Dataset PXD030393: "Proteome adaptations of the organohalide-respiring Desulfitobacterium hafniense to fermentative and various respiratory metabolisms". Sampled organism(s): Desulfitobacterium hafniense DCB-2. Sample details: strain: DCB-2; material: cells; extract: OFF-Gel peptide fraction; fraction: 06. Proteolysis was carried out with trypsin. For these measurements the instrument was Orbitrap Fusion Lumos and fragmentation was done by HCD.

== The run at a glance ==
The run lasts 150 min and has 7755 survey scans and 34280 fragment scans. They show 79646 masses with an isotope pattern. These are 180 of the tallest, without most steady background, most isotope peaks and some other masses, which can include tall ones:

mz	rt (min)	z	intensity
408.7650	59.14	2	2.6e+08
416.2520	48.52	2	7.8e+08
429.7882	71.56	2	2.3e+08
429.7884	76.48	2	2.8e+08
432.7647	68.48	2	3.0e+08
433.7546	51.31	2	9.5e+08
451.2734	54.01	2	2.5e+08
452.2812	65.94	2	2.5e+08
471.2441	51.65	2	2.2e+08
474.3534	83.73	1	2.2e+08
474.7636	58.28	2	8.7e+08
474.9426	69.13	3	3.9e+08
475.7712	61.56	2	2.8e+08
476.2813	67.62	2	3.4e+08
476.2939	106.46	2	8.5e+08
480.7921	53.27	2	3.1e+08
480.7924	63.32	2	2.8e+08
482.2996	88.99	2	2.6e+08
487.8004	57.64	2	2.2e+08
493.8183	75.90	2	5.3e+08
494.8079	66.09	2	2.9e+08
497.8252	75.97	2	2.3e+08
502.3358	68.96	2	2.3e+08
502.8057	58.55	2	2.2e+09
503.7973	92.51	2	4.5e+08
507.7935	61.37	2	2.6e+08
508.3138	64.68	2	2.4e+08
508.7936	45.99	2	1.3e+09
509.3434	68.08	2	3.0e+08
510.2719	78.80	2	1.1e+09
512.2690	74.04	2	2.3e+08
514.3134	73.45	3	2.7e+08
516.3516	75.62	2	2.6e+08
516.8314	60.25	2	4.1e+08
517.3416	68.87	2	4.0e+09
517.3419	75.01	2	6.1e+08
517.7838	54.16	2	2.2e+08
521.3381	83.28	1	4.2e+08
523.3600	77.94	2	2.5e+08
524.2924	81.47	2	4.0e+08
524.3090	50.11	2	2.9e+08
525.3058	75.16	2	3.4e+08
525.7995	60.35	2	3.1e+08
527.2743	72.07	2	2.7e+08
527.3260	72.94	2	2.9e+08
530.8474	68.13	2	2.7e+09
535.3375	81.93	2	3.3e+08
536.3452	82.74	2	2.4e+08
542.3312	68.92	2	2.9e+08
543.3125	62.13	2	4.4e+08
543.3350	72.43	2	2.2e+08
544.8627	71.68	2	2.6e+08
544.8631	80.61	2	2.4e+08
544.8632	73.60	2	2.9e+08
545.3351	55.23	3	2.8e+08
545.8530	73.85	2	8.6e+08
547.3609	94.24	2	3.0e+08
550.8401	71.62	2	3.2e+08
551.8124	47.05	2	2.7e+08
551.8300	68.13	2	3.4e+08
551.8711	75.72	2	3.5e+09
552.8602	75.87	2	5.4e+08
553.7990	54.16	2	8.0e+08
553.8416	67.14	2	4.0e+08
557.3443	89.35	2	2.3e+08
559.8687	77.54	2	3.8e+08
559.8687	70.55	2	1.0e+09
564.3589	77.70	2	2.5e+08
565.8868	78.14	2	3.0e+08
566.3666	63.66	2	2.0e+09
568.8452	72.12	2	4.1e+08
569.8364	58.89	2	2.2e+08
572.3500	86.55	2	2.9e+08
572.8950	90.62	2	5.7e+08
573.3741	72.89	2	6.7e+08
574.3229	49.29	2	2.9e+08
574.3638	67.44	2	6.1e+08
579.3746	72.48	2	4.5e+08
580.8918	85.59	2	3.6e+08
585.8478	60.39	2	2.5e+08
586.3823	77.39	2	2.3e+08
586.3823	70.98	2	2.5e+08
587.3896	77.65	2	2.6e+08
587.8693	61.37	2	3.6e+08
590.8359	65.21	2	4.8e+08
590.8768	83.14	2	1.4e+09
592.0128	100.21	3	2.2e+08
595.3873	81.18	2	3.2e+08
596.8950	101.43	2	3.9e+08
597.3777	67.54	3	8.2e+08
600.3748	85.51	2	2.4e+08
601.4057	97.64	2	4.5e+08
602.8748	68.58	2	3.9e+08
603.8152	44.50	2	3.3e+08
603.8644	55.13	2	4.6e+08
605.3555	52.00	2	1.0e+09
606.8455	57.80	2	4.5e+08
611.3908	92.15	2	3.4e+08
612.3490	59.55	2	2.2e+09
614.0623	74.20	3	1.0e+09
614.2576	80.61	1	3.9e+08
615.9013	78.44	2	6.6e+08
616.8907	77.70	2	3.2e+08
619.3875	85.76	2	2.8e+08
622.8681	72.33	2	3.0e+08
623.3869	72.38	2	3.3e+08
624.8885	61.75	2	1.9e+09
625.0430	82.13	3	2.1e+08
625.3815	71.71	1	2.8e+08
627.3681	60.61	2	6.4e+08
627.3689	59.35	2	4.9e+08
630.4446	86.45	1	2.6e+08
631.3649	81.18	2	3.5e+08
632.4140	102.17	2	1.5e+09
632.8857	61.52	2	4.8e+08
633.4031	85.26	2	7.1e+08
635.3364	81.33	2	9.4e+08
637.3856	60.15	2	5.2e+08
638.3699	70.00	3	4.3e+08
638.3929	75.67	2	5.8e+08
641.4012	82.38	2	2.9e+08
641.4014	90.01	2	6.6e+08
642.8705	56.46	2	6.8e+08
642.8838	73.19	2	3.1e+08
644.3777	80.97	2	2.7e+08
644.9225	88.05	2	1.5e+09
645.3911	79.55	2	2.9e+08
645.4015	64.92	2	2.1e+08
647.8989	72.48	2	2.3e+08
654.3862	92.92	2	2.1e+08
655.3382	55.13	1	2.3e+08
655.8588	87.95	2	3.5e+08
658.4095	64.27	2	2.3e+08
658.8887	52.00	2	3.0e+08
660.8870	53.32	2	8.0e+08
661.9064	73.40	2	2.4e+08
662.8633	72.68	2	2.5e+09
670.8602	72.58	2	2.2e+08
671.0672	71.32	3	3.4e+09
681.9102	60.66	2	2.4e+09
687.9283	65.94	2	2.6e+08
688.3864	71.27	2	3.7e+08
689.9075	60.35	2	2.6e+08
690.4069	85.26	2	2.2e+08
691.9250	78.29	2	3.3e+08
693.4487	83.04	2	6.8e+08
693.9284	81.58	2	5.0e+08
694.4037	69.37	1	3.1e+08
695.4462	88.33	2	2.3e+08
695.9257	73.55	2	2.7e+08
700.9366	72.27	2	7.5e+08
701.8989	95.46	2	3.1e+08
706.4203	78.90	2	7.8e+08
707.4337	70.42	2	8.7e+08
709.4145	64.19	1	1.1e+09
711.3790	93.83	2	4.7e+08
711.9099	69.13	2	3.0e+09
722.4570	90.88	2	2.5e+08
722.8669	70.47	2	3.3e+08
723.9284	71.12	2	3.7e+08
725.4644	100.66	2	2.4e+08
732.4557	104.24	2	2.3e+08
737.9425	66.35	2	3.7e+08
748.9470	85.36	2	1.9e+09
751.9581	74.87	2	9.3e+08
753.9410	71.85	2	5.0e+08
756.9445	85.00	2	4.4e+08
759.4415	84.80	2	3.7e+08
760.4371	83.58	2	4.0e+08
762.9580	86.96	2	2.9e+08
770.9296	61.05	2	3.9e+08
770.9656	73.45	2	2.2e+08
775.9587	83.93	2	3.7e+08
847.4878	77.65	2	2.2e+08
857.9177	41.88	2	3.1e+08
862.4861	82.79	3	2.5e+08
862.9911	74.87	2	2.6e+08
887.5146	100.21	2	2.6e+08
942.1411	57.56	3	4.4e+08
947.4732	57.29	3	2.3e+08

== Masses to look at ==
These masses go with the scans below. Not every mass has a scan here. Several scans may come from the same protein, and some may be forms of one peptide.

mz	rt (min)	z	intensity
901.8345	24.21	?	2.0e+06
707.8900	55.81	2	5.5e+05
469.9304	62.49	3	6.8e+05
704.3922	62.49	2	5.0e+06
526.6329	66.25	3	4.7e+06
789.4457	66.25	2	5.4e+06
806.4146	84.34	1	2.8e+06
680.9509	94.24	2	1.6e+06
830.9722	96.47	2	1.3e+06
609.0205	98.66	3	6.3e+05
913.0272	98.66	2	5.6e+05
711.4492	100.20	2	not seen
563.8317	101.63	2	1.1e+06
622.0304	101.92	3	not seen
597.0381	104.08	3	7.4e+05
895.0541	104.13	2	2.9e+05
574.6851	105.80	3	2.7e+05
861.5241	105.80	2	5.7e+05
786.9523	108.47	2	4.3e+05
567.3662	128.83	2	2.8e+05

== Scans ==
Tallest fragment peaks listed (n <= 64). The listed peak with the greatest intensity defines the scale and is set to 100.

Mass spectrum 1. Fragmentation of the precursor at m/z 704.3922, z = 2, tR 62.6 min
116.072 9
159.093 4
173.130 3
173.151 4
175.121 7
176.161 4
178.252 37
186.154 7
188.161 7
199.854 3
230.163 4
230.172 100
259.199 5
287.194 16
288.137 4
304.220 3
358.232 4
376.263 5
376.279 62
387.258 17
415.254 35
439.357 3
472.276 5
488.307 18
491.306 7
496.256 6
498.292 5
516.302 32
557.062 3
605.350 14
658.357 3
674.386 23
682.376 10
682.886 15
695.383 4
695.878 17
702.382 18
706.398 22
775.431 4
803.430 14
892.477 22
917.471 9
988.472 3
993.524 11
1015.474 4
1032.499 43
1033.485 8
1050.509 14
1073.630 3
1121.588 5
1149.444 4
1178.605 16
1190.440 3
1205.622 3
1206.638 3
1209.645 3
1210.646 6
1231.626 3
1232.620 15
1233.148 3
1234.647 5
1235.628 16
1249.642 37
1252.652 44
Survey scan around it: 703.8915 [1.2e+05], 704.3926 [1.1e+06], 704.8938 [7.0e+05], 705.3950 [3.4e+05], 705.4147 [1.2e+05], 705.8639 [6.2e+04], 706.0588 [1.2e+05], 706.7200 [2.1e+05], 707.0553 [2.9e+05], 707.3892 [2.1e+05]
Match: [+229.1629]-GQTWTNDK[+229.1629] [0.99]
From: Acetamidase/Formamidase (Dhaf_3981, B8FSX8)
Assignments:
* 159.093 = Imm-W
* 230.172 = intact tag
* 259.199 = a1+
* 287.194 = b1+
* 288.137 = int(TW)
* 376.279 = y1+
* 387.258 = a2+
* 415.254 = b2+
* 488.307 = a3+
* 491.306 = y2+
* 498.292 = b3-H2O+
* 516.302 = b3+
* 605.350 = y3+
* 674.386 = a4+
* 695.383 = precursor-H2O++
* 695.878 = precursor-NH3++
* 702.382 = b4+
* 706.398 = y4+
* 775.431 = a5+
* 803.430 = b5+
* 892.477 = y5+
* 917.471 = b6+
* 993.524 = y6+
* 1015.474 = b7-NH3+
* 1032.499 = b7+
* 1121.588 = y7+

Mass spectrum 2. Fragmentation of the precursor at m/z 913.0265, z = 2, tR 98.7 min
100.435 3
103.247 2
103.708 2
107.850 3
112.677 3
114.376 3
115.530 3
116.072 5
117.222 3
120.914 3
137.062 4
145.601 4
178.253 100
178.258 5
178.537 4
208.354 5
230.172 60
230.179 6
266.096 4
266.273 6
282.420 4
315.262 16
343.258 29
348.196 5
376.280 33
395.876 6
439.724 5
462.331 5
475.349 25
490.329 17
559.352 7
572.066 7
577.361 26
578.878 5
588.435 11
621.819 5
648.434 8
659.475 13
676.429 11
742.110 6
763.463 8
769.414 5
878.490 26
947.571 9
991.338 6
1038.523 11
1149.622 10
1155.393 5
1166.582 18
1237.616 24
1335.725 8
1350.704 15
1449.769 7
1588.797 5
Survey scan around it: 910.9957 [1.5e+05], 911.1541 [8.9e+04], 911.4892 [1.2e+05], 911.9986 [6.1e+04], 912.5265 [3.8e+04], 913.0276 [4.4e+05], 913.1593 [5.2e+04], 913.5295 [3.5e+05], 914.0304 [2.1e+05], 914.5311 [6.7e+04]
Match: [+229.1629]-LFSVSDC[+57.0215]QAIVK[+229.1629] [0.99]
From: Putative RNA methylase (Dhaf_3242, B8G1K8)
Assignments:
* 230.172 = intact tag
* 315.262 = a1+
* 343.258 = b1+
* 376.280 = y1+
* 462.331 = a2+
* 475.349 = y2+
* 490.329 = b2+
* 559.352 = b3-H2O+
* 577.361 = b3+
* 588.435 = y3+
* 648.434 = a4+
* 659.475 = y4+
* 676.429 = b4+
* 763.463 = b5+
* 878.490 = b6+
* 947.571 = y6+
* 1038.523 = b7+
* 1149.622 = y8+
* 1166.582 = b8+
* 1237.616 = b9+
* 1335.725 = y10+
* 1350.704 = b10+
* 1449.769 = b11+

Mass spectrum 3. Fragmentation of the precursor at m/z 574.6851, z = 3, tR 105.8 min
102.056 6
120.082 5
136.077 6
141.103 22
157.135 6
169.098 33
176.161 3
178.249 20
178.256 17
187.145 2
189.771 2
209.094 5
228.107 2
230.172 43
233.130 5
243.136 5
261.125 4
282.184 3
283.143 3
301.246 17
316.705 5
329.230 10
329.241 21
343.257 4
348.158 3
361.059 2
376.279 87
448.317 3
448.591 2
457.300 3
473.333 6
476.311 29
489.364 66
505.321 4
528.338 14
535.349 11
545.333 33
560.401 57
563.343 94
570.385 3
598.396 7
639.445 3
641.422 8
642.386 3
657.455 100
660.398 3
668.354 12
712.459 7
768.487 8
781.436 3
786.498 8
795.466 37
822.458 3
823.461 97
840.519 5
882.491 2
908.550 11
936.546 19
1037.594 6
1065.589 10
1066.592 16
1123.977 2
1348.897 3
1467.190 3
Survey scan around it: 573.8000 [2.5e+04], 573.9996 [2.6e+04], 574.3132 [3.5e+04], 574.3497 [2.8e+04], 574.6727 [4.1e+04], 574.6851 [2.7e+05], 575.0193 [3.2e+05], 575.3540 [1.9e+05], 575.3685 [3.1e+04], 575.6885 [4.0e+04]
Match: [+229.1629]-VFSPYLEPAIK[+229.1629] [0.99]
From: Acetamidase/Formamidase (Dhaf_3981, B8FSX8)
Assignments:
* 102.056 = Imm-E
* 120.082 = Imm-F
* 136.077 = Imm-Y
* 141.103 = int(PA-CO)
* 169.098 = int(PA)
* 230.172 = intact tag
* 233.130 = int(PY-CO)
* 243.136 = int(LE)
* 261.125 = int(PY)
* 282.184 = int(PAI)
* 301.246 = a1+
* 329.230 = y4++
* 329.241 = b1+
* 348.158 = int(SPY)
* 376.279 = y1+
* 448.317 = a2+
* 476.311 = b2+
* 489.364 = y2+
* 535.349 = a3+
* 545.333 = b3-H2O+
* 560.401 = y3+
* 563.343 = b3+
* 639.445 = y4-H2O+
* 642.386 = b4-H2O+
* 657.455 = y4+
* 660.398 = b4+
* 768.487 = y5-H2O+
* 786.498 = y5+
* 795.466 = a5+
* 823.461 = b5+
* 908.550 = a6+
* 936.546 = b6+
* 1037.594 = a7+
* 1065.589 = b7+

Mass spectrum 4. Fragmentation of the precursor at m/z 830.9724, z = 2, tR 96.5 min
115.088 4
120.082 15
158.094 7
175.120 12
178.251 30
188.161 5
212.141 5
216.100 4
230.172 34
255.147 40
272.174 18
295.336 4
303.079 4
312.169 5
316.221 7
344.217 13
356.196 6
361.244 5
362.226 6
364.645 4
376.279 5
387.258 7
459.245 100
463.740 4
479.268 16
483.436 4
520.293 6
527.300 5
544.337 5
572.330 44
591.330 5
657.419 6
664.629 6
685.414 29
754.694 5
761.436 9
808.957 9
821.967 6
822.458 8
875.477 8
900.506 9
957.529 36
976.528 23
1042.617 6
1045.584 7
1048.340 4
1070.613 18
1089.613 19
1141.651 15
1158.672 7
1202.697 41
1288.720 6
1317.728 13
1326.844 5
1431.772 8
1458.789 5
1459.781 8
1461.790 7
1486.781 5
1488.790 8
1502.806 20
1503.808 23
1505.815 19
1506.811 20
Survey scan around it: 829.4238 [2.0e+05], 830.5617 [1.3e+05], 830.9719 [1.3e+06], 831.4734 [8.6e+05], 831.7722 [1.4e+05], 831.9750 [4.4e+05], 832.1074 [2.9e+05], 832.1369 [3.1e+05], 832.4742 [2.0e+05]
Match: [+229.1629]-NDIITNGLAFTPR [0.99]
From: Radical SAM domain protein (Dhaf_4175, B8FTU1)
Assignments:
* 120.082 = Imm-F
* 158.094 = y1-NH3+
* 175.120 = y1+
* 216.100 = int(TN)
* 230.172 = intact tag
* 255.147 = y2-NH3+
* 272.174 = y2+
* 316.221 = a1+
* 344.217 = b1+
* 356.196 = y3-NH3+
* 459.245 = b2+
* 520.293 = y4+
* 544.337 = a3+
* 572.330 = b3+
* 591.330 = y5+
* 657.419 = a4+
* 685.414 = b4+
* 761.436 = y7+
* 821.967 = precursor-H2O++
* 822.458 = precursor-NH3++
* 875.477 = y8+
* 900.506 = b6+
* 957.529 = b7+
* 976.528 = y9+
* 1042.617 = a8+
* 1070.613 = b8+
* 1089.613 = y10+
* 1141.651 = b9+
* 1202.697 = y11+
* 1288.720 = b10+
* 1317.728 = y12+

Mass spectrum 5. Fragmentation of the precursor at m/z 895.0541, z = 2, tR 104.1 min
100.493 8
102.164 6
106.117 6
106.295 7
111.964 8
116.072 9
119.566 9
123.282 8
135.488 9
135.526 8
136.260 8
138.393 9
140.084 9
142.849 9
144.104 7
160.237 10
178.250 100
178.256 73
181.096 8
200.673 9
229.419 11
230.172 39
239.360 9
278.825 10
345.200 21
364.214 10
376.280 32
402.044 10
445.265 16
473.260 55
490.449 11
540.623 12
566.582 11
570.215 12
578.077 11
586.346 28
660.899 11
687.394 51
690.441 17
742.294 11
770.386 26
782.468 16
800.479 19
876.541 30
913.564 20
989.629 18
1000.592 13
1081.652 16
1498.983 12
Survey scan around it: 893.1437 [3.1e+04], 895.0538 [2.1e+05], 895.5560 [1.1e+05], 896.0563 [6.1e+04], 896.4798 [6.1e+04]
Match: [+229.1629]-DQITILSVSNLK[+229.1629] [0.99]
From: Glycosyl transferase group 1 (Dhaf_4495, B8FWJ8)
Assignments:
* 230.172 = intact tag
* 345.200 = b1+
* 376.280 = y1+
* 445.265 = a2+
* 473.260 = b2+
* 586.346 = b3+
* 687.394 = b4+
* 690.441 = y4+
* 782.468 = b5-H2O+
* 800.479 = b5+
* 876.541 = y6+
* 913.564 = b6+
* 989.629 = y7+
* 1000.592 = b7+
* 1081.652 = b8-H2O+

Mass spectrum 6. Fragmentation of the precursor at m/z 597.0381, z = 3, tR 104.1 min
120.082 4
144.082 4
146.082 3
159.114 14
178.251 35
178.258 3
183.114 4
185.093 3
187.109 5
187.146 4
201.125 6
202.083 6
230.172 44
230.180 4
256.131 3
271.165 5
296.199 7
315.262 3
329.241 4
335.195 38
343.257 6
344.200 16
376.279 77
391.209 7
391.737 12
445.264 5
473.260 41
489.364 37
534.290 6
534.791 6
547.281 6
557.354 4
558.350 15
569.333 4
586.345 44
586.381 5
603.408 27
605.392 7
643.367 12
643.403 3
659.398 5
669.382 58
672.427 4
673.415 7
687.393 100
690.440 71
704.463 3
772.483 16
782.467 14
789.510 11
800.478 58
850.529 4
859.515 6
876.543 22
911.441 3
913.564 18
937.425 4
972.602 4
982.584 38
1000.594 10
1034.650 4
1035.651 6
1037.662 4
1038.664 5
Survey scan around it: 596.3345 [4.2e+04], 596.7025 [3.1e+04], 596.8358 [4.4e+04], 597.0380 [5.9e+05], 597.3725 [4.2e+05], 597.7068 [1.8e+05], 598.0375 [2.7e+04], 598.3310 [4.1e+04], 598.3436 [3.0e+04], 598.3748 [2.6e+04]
The same neutral mass as scan 5, in a different charge state and at about the same time. The peaks in common include that scan's b3+, b4+, b5+, b6+, b7+, y1+, y4+ and y6+.
Match: [+229.1629]-DQITILSVSNLK[+229.1629] [0.99]
From: Glycosyl transferase group 1 (Dhaf_4495, B8FWJ8)
Assignments:
* 159.114 = int(SV-CO)
* 183.114 = int(LS-H2O)
* 187.109 = int(SV)
* 201.125 = int(LS)
* 202.083 = int(SN)
* 230.172 = intact tag
* 376.279 = y1+
* 445.264 = a2+
* 473.260 = b2+
* 489.364 = y2+
* 558.350 = a3+
* 586.345 = b3+
* 586.381 = y3-NH3+
* 603.408 = y3+
* 659.398 = a4+
* 669.382 = b4-H2O+
* 672.427 = y4-H2O+
* 673.415 = y4-NH3+
* 687.393 = b4+
* 690.440 = y4+
* 772.483 = y5-NH3+
* 782.467 = b5-H2O+
* 789.510 = y5+
* 800.478 = b5+
* 859.515 = y6-NH3+
* 876.543 = y6+
* 913.564 = b6+
* 972.602 = y7-NH3+
* 982.584 = b7-H2O+
* 1000.594 = b7+

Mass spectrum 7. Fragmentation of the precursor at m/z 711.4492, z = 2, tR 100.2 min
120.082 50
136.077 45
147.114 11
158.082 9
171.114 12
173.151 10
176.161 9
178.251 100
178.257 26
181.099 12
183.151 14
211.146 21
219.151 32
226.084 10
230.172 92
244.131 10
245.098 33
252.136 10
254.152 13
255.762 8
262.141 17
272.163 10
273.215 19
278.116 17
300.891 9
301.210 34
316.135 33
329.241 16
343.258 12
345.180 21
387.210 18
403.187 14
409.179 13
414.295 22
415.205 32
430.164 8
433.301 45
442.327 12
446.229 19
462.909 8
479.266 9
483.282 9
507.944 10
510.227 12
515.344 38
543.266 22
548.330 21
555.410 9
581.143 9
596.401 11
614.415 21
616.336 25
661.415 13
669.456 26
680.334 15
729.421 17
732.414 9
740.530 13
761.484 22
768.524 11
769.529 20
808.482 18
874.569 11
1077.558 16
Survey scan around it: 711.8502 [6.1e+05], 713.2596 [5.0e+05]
Match: [+229.1629]-ALTVFIN[+0.9840]GK[+229.1629] [0.99]
From: Sulfur carrier protein FdhD (fdhD, B8FZL9)
Assignments:
* 120.082 = Imm-F
* 230.172 = intact tag
* 273.215 = a1+
* 301.210 = b1+
* 414.295 = b2+
* 433.301 = y2+
* 515.344 = b3+
* 548.330 = y3+
* 596.401 = b4-H2O+
* 614.415 = b4+
* 661.415 = y4+
* 761.484 = b5+
* 808.482 = y5+
* 874.569 = b6+

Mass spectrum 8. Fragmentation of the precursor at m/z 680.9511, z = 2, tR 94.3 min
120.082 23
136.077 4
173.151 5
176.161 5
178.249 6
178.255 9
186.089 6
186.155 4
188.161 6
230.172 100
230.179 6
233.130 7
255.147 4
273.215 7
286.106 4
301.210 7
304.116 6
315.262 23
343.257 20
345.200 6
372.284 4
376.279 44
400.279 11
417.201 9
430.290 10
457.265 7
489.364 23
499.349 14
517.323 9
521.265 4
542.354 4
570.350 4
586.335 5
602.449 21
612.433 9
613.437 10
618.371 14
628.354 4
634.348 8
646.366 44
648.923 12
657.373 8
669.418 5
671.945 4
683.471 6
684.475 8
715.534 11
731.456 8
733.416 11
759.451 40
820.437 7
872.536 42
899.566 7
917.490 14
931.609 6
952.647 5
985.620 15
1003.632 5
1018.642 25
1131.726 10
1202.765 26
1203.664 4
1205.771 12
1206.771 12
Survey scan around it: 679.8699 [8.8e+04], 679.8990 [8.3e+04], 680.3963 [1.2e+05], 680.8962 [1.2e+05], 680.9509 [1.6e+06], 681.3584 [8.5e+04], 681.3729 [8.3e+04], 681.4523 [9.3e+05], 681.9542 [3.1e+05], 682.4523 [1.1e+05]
Match: [+229.1629]-ISSEILIK[+229.1629] [0.99]
From: Sulfur carrier protein FdhD (fdhD, B8FZL9)
Assignments:
* 230.172 = intact tag
* 286.106 = int(SSE-H2O)
* 304.116 = int(SSE)
* 315.262 = a1+
* 343.257 = b1+
* 376.279 = y1+
* 417.201 = int(SSEI)
* 430.290 = b2+
* 489.364 = y2+
* 517.323 = b3+
* 602.449 = y3+
* 618.371 = a4+
* 628.354 = b4-H2O+
* 646.366 = b4+
* 671.945 = precursor-H2O++
* 715.534 = y4+
* 731.456 = a5+
* 759.451 = b5+
* 872.536 = b6+
* 931.609 = y6+
* 985.620 = b7+
* 1018.642 = y7+

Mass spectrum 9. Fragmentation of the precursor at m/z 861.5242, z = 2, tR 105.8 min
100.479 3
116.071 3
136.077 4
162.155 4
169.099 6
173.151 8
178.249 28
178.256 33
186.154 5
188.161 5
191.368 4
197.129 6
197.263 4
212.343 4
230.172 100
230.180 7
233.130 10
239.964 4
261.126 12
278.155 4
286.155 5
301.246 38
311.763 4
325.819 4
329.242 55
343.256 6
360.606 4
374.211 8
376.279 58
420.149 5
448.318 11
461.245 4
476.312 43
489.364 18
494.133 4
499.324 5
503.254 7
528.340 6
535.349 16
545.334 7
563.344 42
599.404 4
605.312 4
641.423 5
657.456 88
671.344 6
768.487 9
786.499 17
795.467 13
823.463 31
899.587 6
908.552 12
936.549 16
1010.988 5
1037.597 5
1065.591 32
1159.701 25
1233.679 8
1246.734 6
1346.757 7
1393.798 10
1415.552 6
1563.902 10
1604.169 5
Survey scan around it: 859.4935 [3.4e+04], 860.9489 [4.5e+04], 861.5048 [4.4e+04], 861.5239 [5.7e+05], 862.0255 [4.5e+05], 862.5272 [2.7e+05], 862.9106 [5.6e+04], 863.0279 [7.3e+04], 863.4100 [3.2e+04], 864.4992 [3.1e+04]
Same neutral mass as scan 3, in a different charge state and at about the same time. Shared peaks include that scan's b3+, b5+, b6+, b7+, y1+, y2+, y4+ and y5+.
Match: [+229.1629]-VFSPYLEPAIK[+229.1629] [0.99]
From: Acetamidase/Formamidase (Dhaf_3981, B8FSX8)
Assignments:
* 136.077 = Imm-Y
* 169.099 = int(PA)
* 230.172 = intact tag
* 233.130 = int(PY-CO)
* 261.126 = int(PY)
* 301.246 = a1+
* 329.242 = b1+
* 374.211 = int(PYL)
* 376.279 = y1+
* 448.318 = a2+
* 461.245 = int(SPYL)
* 476.312 = b2+
* 489.364 = y2+
* 503.254 = int(PYLE)
* 535.349 = a3+
* 545.334 = b3-H2O+
* 563.344 = b3+
* 657.456 = y4+
* 671.344 = int(PYLEPA)
* 768.487 = y5-H2O+
* 786.499 = y5+
* 795.467 = a5+
* 823.463 = b5+
* 899.587 = y6+
* 908.552 = a6+
* 936.549 = b6+
* 1037.597 = a7+
* 1065.591 = b7+
* 1159.701 = y8+
* 1233.679 = b9+
* 1246.734 = y9+
* 1346.757 = b10+
* 1393.798 = y10+

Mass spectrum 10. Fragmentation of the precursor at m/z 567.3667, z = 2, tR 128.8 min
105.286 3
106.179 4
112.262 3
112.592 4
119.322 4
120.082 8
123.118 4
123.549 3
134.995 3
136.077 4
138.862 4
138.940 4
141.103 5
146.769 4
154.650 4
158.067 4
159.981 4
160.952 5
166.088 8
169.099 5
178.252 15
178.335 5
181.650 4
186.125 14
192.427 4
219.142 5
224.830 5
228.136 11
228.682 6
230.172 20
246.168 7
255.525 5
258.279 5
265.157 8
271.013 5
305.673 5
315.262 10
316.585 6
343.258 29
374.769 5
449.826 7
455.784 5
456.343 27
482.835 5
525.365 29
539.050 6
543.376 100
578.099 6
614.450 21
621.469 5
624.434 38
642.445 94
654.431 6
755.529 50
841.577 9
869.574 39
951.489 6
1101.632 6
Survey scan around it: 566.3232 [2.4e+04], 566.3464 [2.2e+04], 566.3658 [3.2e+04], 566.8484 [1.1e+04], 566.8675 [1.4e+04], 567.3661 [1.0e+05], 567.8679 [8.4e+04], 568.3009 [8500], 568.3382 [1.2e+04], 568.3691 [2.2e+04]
Match: [+229.1629]-LISVINVF [0.99]
From: Glycosyl transferase family 2 (Dhaf_4180, B8FTU6)
Assignments:
* 120.082 = Imm-F
* 166.088 = y1+
* 228.136 = int(IN)
* 230.172 = intact tag
* 265.157 = y2+
* 315.262 = a1+
* 343.258 = b1+
* 456.343 = b2+
* 525.365 = b3-H2O+
* 543.376 = b3+
* 614.450 = a4+
* 624.434 = b4-H2O+
* 642.445 = b4+
* 755.529 = b5+
* 841.577 = a6+
* 869.574 = b6+

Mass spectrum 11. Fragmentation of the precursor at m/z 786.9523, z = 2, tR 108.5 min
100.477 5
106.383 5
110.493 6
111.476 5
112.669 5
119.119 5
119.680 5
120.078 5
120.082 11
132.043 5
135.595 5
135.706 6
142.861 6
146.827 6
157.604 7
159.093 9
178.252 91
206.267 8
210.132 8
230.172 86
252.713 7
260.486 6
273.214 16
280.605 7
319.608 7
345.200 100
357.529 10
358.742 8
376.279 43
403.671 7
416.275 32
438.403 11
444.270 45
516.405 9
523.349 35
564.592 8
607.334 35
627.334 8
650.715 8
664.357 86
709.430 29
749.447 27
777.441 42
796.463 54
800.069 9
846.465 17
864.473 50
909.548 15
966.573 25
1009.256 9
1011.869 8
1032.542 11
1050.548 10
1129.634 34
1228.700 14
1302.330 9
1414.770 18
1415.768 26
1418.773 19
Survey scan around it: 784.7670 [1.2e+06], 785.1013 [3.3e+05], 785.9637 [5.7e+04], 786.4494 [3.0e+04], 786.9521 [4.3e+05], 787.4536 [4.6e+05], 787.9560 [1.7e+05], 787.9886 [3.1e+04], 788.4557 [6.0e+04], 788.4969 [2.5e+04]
Match: [+229.1629]-DVYGISWFK[+229.1629] [0.99]
From: Putative RNA methylase (Dhaf_3242, B8G1K8)
Assignments:
* 120.082 = Imm-F
* 159.093 = Imm-W
* 230.172 = intact tag
* 345.200 = b1+
* 376.279 = y1+
* 416.275 = a2+
* 444.270 = b2+
* 523.349 = y2+
* 607.334 = b3+
* 664.357 = b4+
* 709.430 = y3+
* 749.447 = a5+
* 777.441 = b5+
* 796.463 = y4+
* 846.465 = b6-H2O+
* 864.473 = b6+
* 909.548 = y5+
* 966.573 = y6+
* 1032.542 = b7-H2O+
* 1050.548 = b7+
* 1129.634 = y7+
* 1228.700 = y8+

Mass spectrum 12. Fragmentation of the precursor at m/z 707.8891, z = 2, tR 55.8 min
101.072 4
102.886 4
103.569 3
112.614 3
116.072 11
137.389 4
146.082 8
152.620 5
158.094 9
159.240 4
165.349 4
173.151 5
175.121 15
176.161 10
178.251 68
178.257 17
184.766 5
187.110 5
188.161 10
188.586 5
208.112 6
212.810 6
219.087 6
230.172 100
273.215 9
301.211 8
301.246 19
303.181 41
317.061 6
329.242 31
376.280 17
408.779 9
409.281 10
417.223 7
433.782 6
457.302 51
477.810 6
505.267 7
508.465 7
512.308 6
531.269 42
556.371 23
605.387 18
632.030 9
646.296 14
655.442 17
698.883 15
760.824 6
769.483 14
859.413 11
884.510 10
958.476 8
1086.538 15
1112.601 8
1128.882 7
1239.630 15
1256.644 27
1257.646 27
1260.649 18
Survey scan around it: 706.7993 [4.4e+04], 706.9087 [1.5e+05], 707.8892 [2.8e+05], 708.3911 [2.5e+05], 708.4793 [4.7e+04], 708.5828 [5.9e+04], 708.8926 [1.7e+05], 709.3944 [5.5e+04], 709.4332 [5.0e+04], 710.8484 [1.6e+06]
Match: [+229.1629]-VQVVNN[+0.9840]NNGAR [0.90] or [+229.1629]-VQVVNNNN[+0.9840]GAR [0.05]
Same sequence; the site is what is uncertain.
From: Aspartate 1-decarboxylase (panD, B8FZE1)
Assignments for the leading candidate:
* 101.072 = Imm-Q
* 158.094 = y1-NH3+
* 175.121 = y1+
* 230.172 = intact tag
* 301.246 = a1+
* 303.181 = y3+
* 329.242 = b1+
* 417.223 = y4+
* 457.302 = b2+
* 531.269 = y5+
* 556.371 = b3+
* 646.296 = y6+
* 655.442 = b4+
* 698.883 = precursor-H2O++
* 769.483 = b5+
* 859.413 = y8+
* 884.510 = b6+
* 958.476 = y9+
* 1086.538 = y10+
* 1112.601 = b8+

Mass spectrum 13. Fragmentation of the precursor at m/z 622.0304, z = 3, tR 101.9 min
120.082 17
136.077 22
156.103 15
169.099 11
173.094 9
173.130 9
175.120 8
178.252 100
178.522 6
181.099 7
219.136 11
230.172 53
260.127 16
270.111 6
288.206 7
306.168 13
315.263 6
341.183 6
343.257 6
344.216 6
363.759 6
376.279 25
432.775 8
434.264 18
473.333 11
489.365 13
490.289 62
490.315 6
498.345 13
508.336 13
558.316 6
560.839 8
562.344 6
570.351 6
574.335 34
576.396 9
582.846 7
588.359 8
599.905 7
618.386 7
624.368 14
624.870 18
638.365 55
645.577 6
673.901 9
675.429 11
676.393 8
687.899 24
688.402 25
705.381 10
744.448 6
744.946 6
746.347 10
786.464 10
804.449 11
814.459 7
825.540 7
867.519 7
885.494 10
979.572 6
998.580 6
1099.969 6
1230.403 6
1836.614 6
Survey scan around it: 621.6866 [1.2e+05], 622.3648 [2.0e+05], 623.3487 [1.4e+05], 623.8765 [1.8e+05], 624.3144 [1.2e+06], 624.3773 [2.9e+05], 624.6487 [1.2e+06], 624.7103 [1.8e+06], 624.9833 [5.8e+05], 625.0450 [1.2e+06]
Match: none found

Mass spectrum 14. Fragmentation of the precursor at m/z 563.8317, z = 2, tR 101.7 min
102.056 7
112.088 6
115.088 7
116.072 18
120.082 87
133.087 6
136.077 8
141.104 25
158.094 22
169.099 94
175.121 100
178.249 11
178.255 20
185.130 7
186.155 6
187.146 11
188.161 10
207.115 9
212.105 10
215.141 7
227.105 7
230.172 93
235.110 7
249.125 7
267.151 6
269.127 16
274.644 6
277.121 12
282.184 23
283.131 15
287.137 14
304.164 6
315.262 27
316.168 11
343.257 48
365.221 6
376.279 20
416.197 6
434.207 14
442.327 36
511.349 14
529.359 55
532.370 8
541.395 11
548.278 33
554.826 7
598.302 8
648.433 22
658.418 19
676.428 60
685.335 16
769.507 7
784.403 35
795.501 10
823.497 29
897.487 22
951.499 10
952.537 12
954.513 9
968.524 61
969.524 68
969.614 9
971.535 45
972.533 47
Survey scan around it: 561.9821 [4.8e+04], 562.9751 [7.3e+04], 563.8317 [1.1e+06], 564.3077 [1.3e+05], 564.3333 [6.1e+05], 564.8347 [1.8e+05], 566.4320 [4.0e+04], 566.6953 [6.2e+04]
Match: [+229.1629]-LVSFFER [0.99]
From: Transport permease protein (Dhaf_4466, B8FVR7)
Assignments:
* 102.056 = Imm-E
* 112.088 = Imm-R-NH3
* 120.082 = Imm-F
* 158.094 = y1-NH3+
* 175.121 = y1+
* 207.115 = int(SF-CO)
* 230.172 = intact tag
* 235.110 = int(SF)
* 249.125 = int(FE-CO)
* 277.121 = int(FE)
* 287.137 = y2-NH3+
* 304.164 = y2+
* 315.262 = a1+
* 343.257 = b1+
* 434.207 = y3-NH3+
* 442.327 = b2+
* 511.349 = b3-H2O+
* 529.359 = b3+
* 554.826 = precursor-H2O++
* 598.302 = y4+
* 648.433 = a4+
* 658.418 = b4-H2O+
* 676.428 = b4+
* 685.335 = y5+
* 784.403 = y6+
* 795.501 = a5+
* 823.497 = b5+
* 952.537 = b6+

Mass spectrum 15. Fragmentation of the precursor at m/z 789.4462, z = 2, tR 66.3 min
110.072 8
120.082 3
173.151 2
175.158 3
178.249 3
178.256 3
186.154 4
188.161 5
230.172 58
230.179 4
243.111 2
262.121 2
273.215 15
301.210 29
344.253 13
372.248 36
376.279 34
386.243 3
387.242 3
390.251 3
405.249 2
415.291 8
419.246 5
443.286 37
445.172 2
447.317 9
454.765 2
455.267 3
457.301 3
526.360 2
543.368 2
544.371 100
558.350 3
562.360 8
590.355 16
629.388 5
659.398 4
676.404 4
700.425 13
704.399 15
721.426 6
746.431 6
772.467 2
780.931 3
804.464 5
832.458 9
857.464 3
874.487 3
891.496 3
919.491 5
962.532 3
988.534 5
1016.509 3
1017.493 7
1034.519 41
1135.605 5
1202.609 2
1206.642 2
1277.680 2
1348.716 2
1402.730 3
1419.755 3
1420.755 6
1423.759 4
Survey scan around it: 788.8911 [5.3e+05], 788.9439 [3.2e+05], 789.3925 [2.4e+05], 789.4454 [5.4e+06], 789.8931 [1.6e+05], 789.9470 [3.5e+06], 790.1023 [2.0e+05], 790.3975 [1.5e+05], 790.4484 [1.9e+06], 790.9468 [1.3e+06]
Match: [+229.1629]-AAAFNQSDPAK[+229.1629] [0.99]
From: Glycosyl transferase family 2 (Dhaf_4180, B8FTU6)
Assignments:
* 120.082 = Imm-F
* 230.172 = intact tag
* 243.111 = int(NQ)
* 262.121 = int(FN)
* 273.215 = a1+
* 301.210 = b1+
* 344.253 = a2+
* 372.248 = b2+
* 376.279 = y1+
* 415.291 = a3+
* 443.286 = b3+
* 445.172 = int(NQSD)
* 447.317 = y2+
* 526.360 = y3-H2O+
* 544.371 = y3+
* 562.360 = a4+
* 590.355 = b4+
* 659.398 = y4+
* 676.404 = a5+
* 704.399 = b5+
* 746.431 = y5+
* 780.931 = precursor-NH3++
* 804.464 = a6+
* 832.458 = b6+
* 857.464 = y6-NH3+
* 874.487 = y6+
* 891.496 = a7+
* 919.491 = b7+
* 988.534 = y7+
* 1016.509 = b8-H2O+
* 1017.493 = b8-NH3+
* 1034.519 = b8+
* 1135.605 = y8+
* 1202.609 = b10+
* 1206.642 = y9+
* 1277.680 = y10+

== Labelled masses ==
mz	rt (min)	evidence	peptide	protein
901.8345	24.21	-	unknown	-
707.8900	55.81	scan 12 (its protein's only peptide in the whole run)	[+229.1629]-VQVVNN[+0.9840]NNGAR (site uncertain)	panD (rests on one peptide)
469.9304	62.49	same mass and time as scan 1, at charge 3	[+229.1629]-GQTWTNDK[+229.1629]	Acetamidase/Formamidase (B8FSX8)
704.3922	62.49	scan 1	[+229.1629]-GQTWTNDK[+229.1629]	Acetamidase/Formamidase (B8FSX8)
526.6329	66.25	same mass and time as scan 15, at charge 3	[+229.1629]-AAAFNQSDPAK[+229.1629]	Glycosyl transferase family 2 (B8FTU6)
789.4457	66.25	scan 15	[+229.1629]-AAAFNQSDPAK[+229.1629]	Glycosyl transferase family 2 (B8FTU6)
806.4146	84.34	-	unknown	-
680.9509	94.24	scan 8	[+229.1629]-ISSEILIK[+229.1629]	fdhD
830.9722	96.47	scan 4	[+229.1629]-NDIITNGLAFTPR	Radical SAM domain protein (B8FTU1)
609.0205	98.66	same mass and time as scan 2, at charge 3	[+229.1629]-LFSVSDC[+57.0215]QAIVK[+229.1629]	Putative RNA methylase (B8G1K8)
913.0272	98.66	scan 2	[+229.1629]-LFSVSDC[+57.0215]QAIVK[+229.1629]	Putative RNA methylase (B8G1K8)
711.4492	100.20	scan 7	[+229.1629]-ALTVFIN[+0.9840]GK[+229.1629]	fdhD
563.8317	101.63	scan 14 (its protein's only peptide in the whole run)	[+229.1629]-LVSFFER	Transport permease protein (B8FVR7) (rests on one peptide)
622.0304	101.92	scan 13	unknown	-
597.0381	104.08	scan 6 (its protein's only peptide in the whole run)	[+229.1629]-DQITILSVSNLK[+229.1629]	Glycosyl transferase group 1 (B8FWJ8) (rests on one peptide)
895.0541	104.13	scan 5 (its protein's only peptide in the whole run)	[+229.1629]-DQITILSVSNLK[+229.1629]	Glycosyl transferase group 1 (B8FWJ8) (rests on one peptide)
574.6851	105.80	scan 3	[+229.1629]-VFSPYLEPAIK[+229.1629]	Acetamidase/Formamidase (B8FSX8)
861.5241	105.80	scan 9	[+229.1629]-VFSPYLEPAIK[+229.1629]	Acetamidase/Formamidase (B8FSX8)
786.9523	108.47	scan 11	[+229.1629]-DVYGISWFK[+229.1629]	Putative RNA methylase (B8G1K8)
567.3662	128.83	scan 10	[+229.1629]-LISVINVF	Glycosyl transferase family 2 (B8FTU6)

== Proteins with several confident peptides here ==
- Scans 1, 3 and 9: 2 peptides of Acetamidase/Formamidase (Dhaf_3981, B8FSX8). These scans cover residues 14-24 and 129-136 of its 311 residues.
- Scans 2 and 11: 2 peptides of Putative RNA methylase (Dhaf_3242, B8G1K8). These scans cover residues 104-115 and 124-132 of its 382 residues.
- Scans 7 and 8: 2 peptides of Sulfur carrier protein FdhD (fdhD, B8FZL9). These scans cover residues 33-41 and 208-215 of its 266 residues.
- Scans 10 and 15: 2 peptides of Glycosyl transferase family 2 (Dhaf_4180, B8FTU6). These scans cover residues 183-193 and 200-207 of its 506 residues.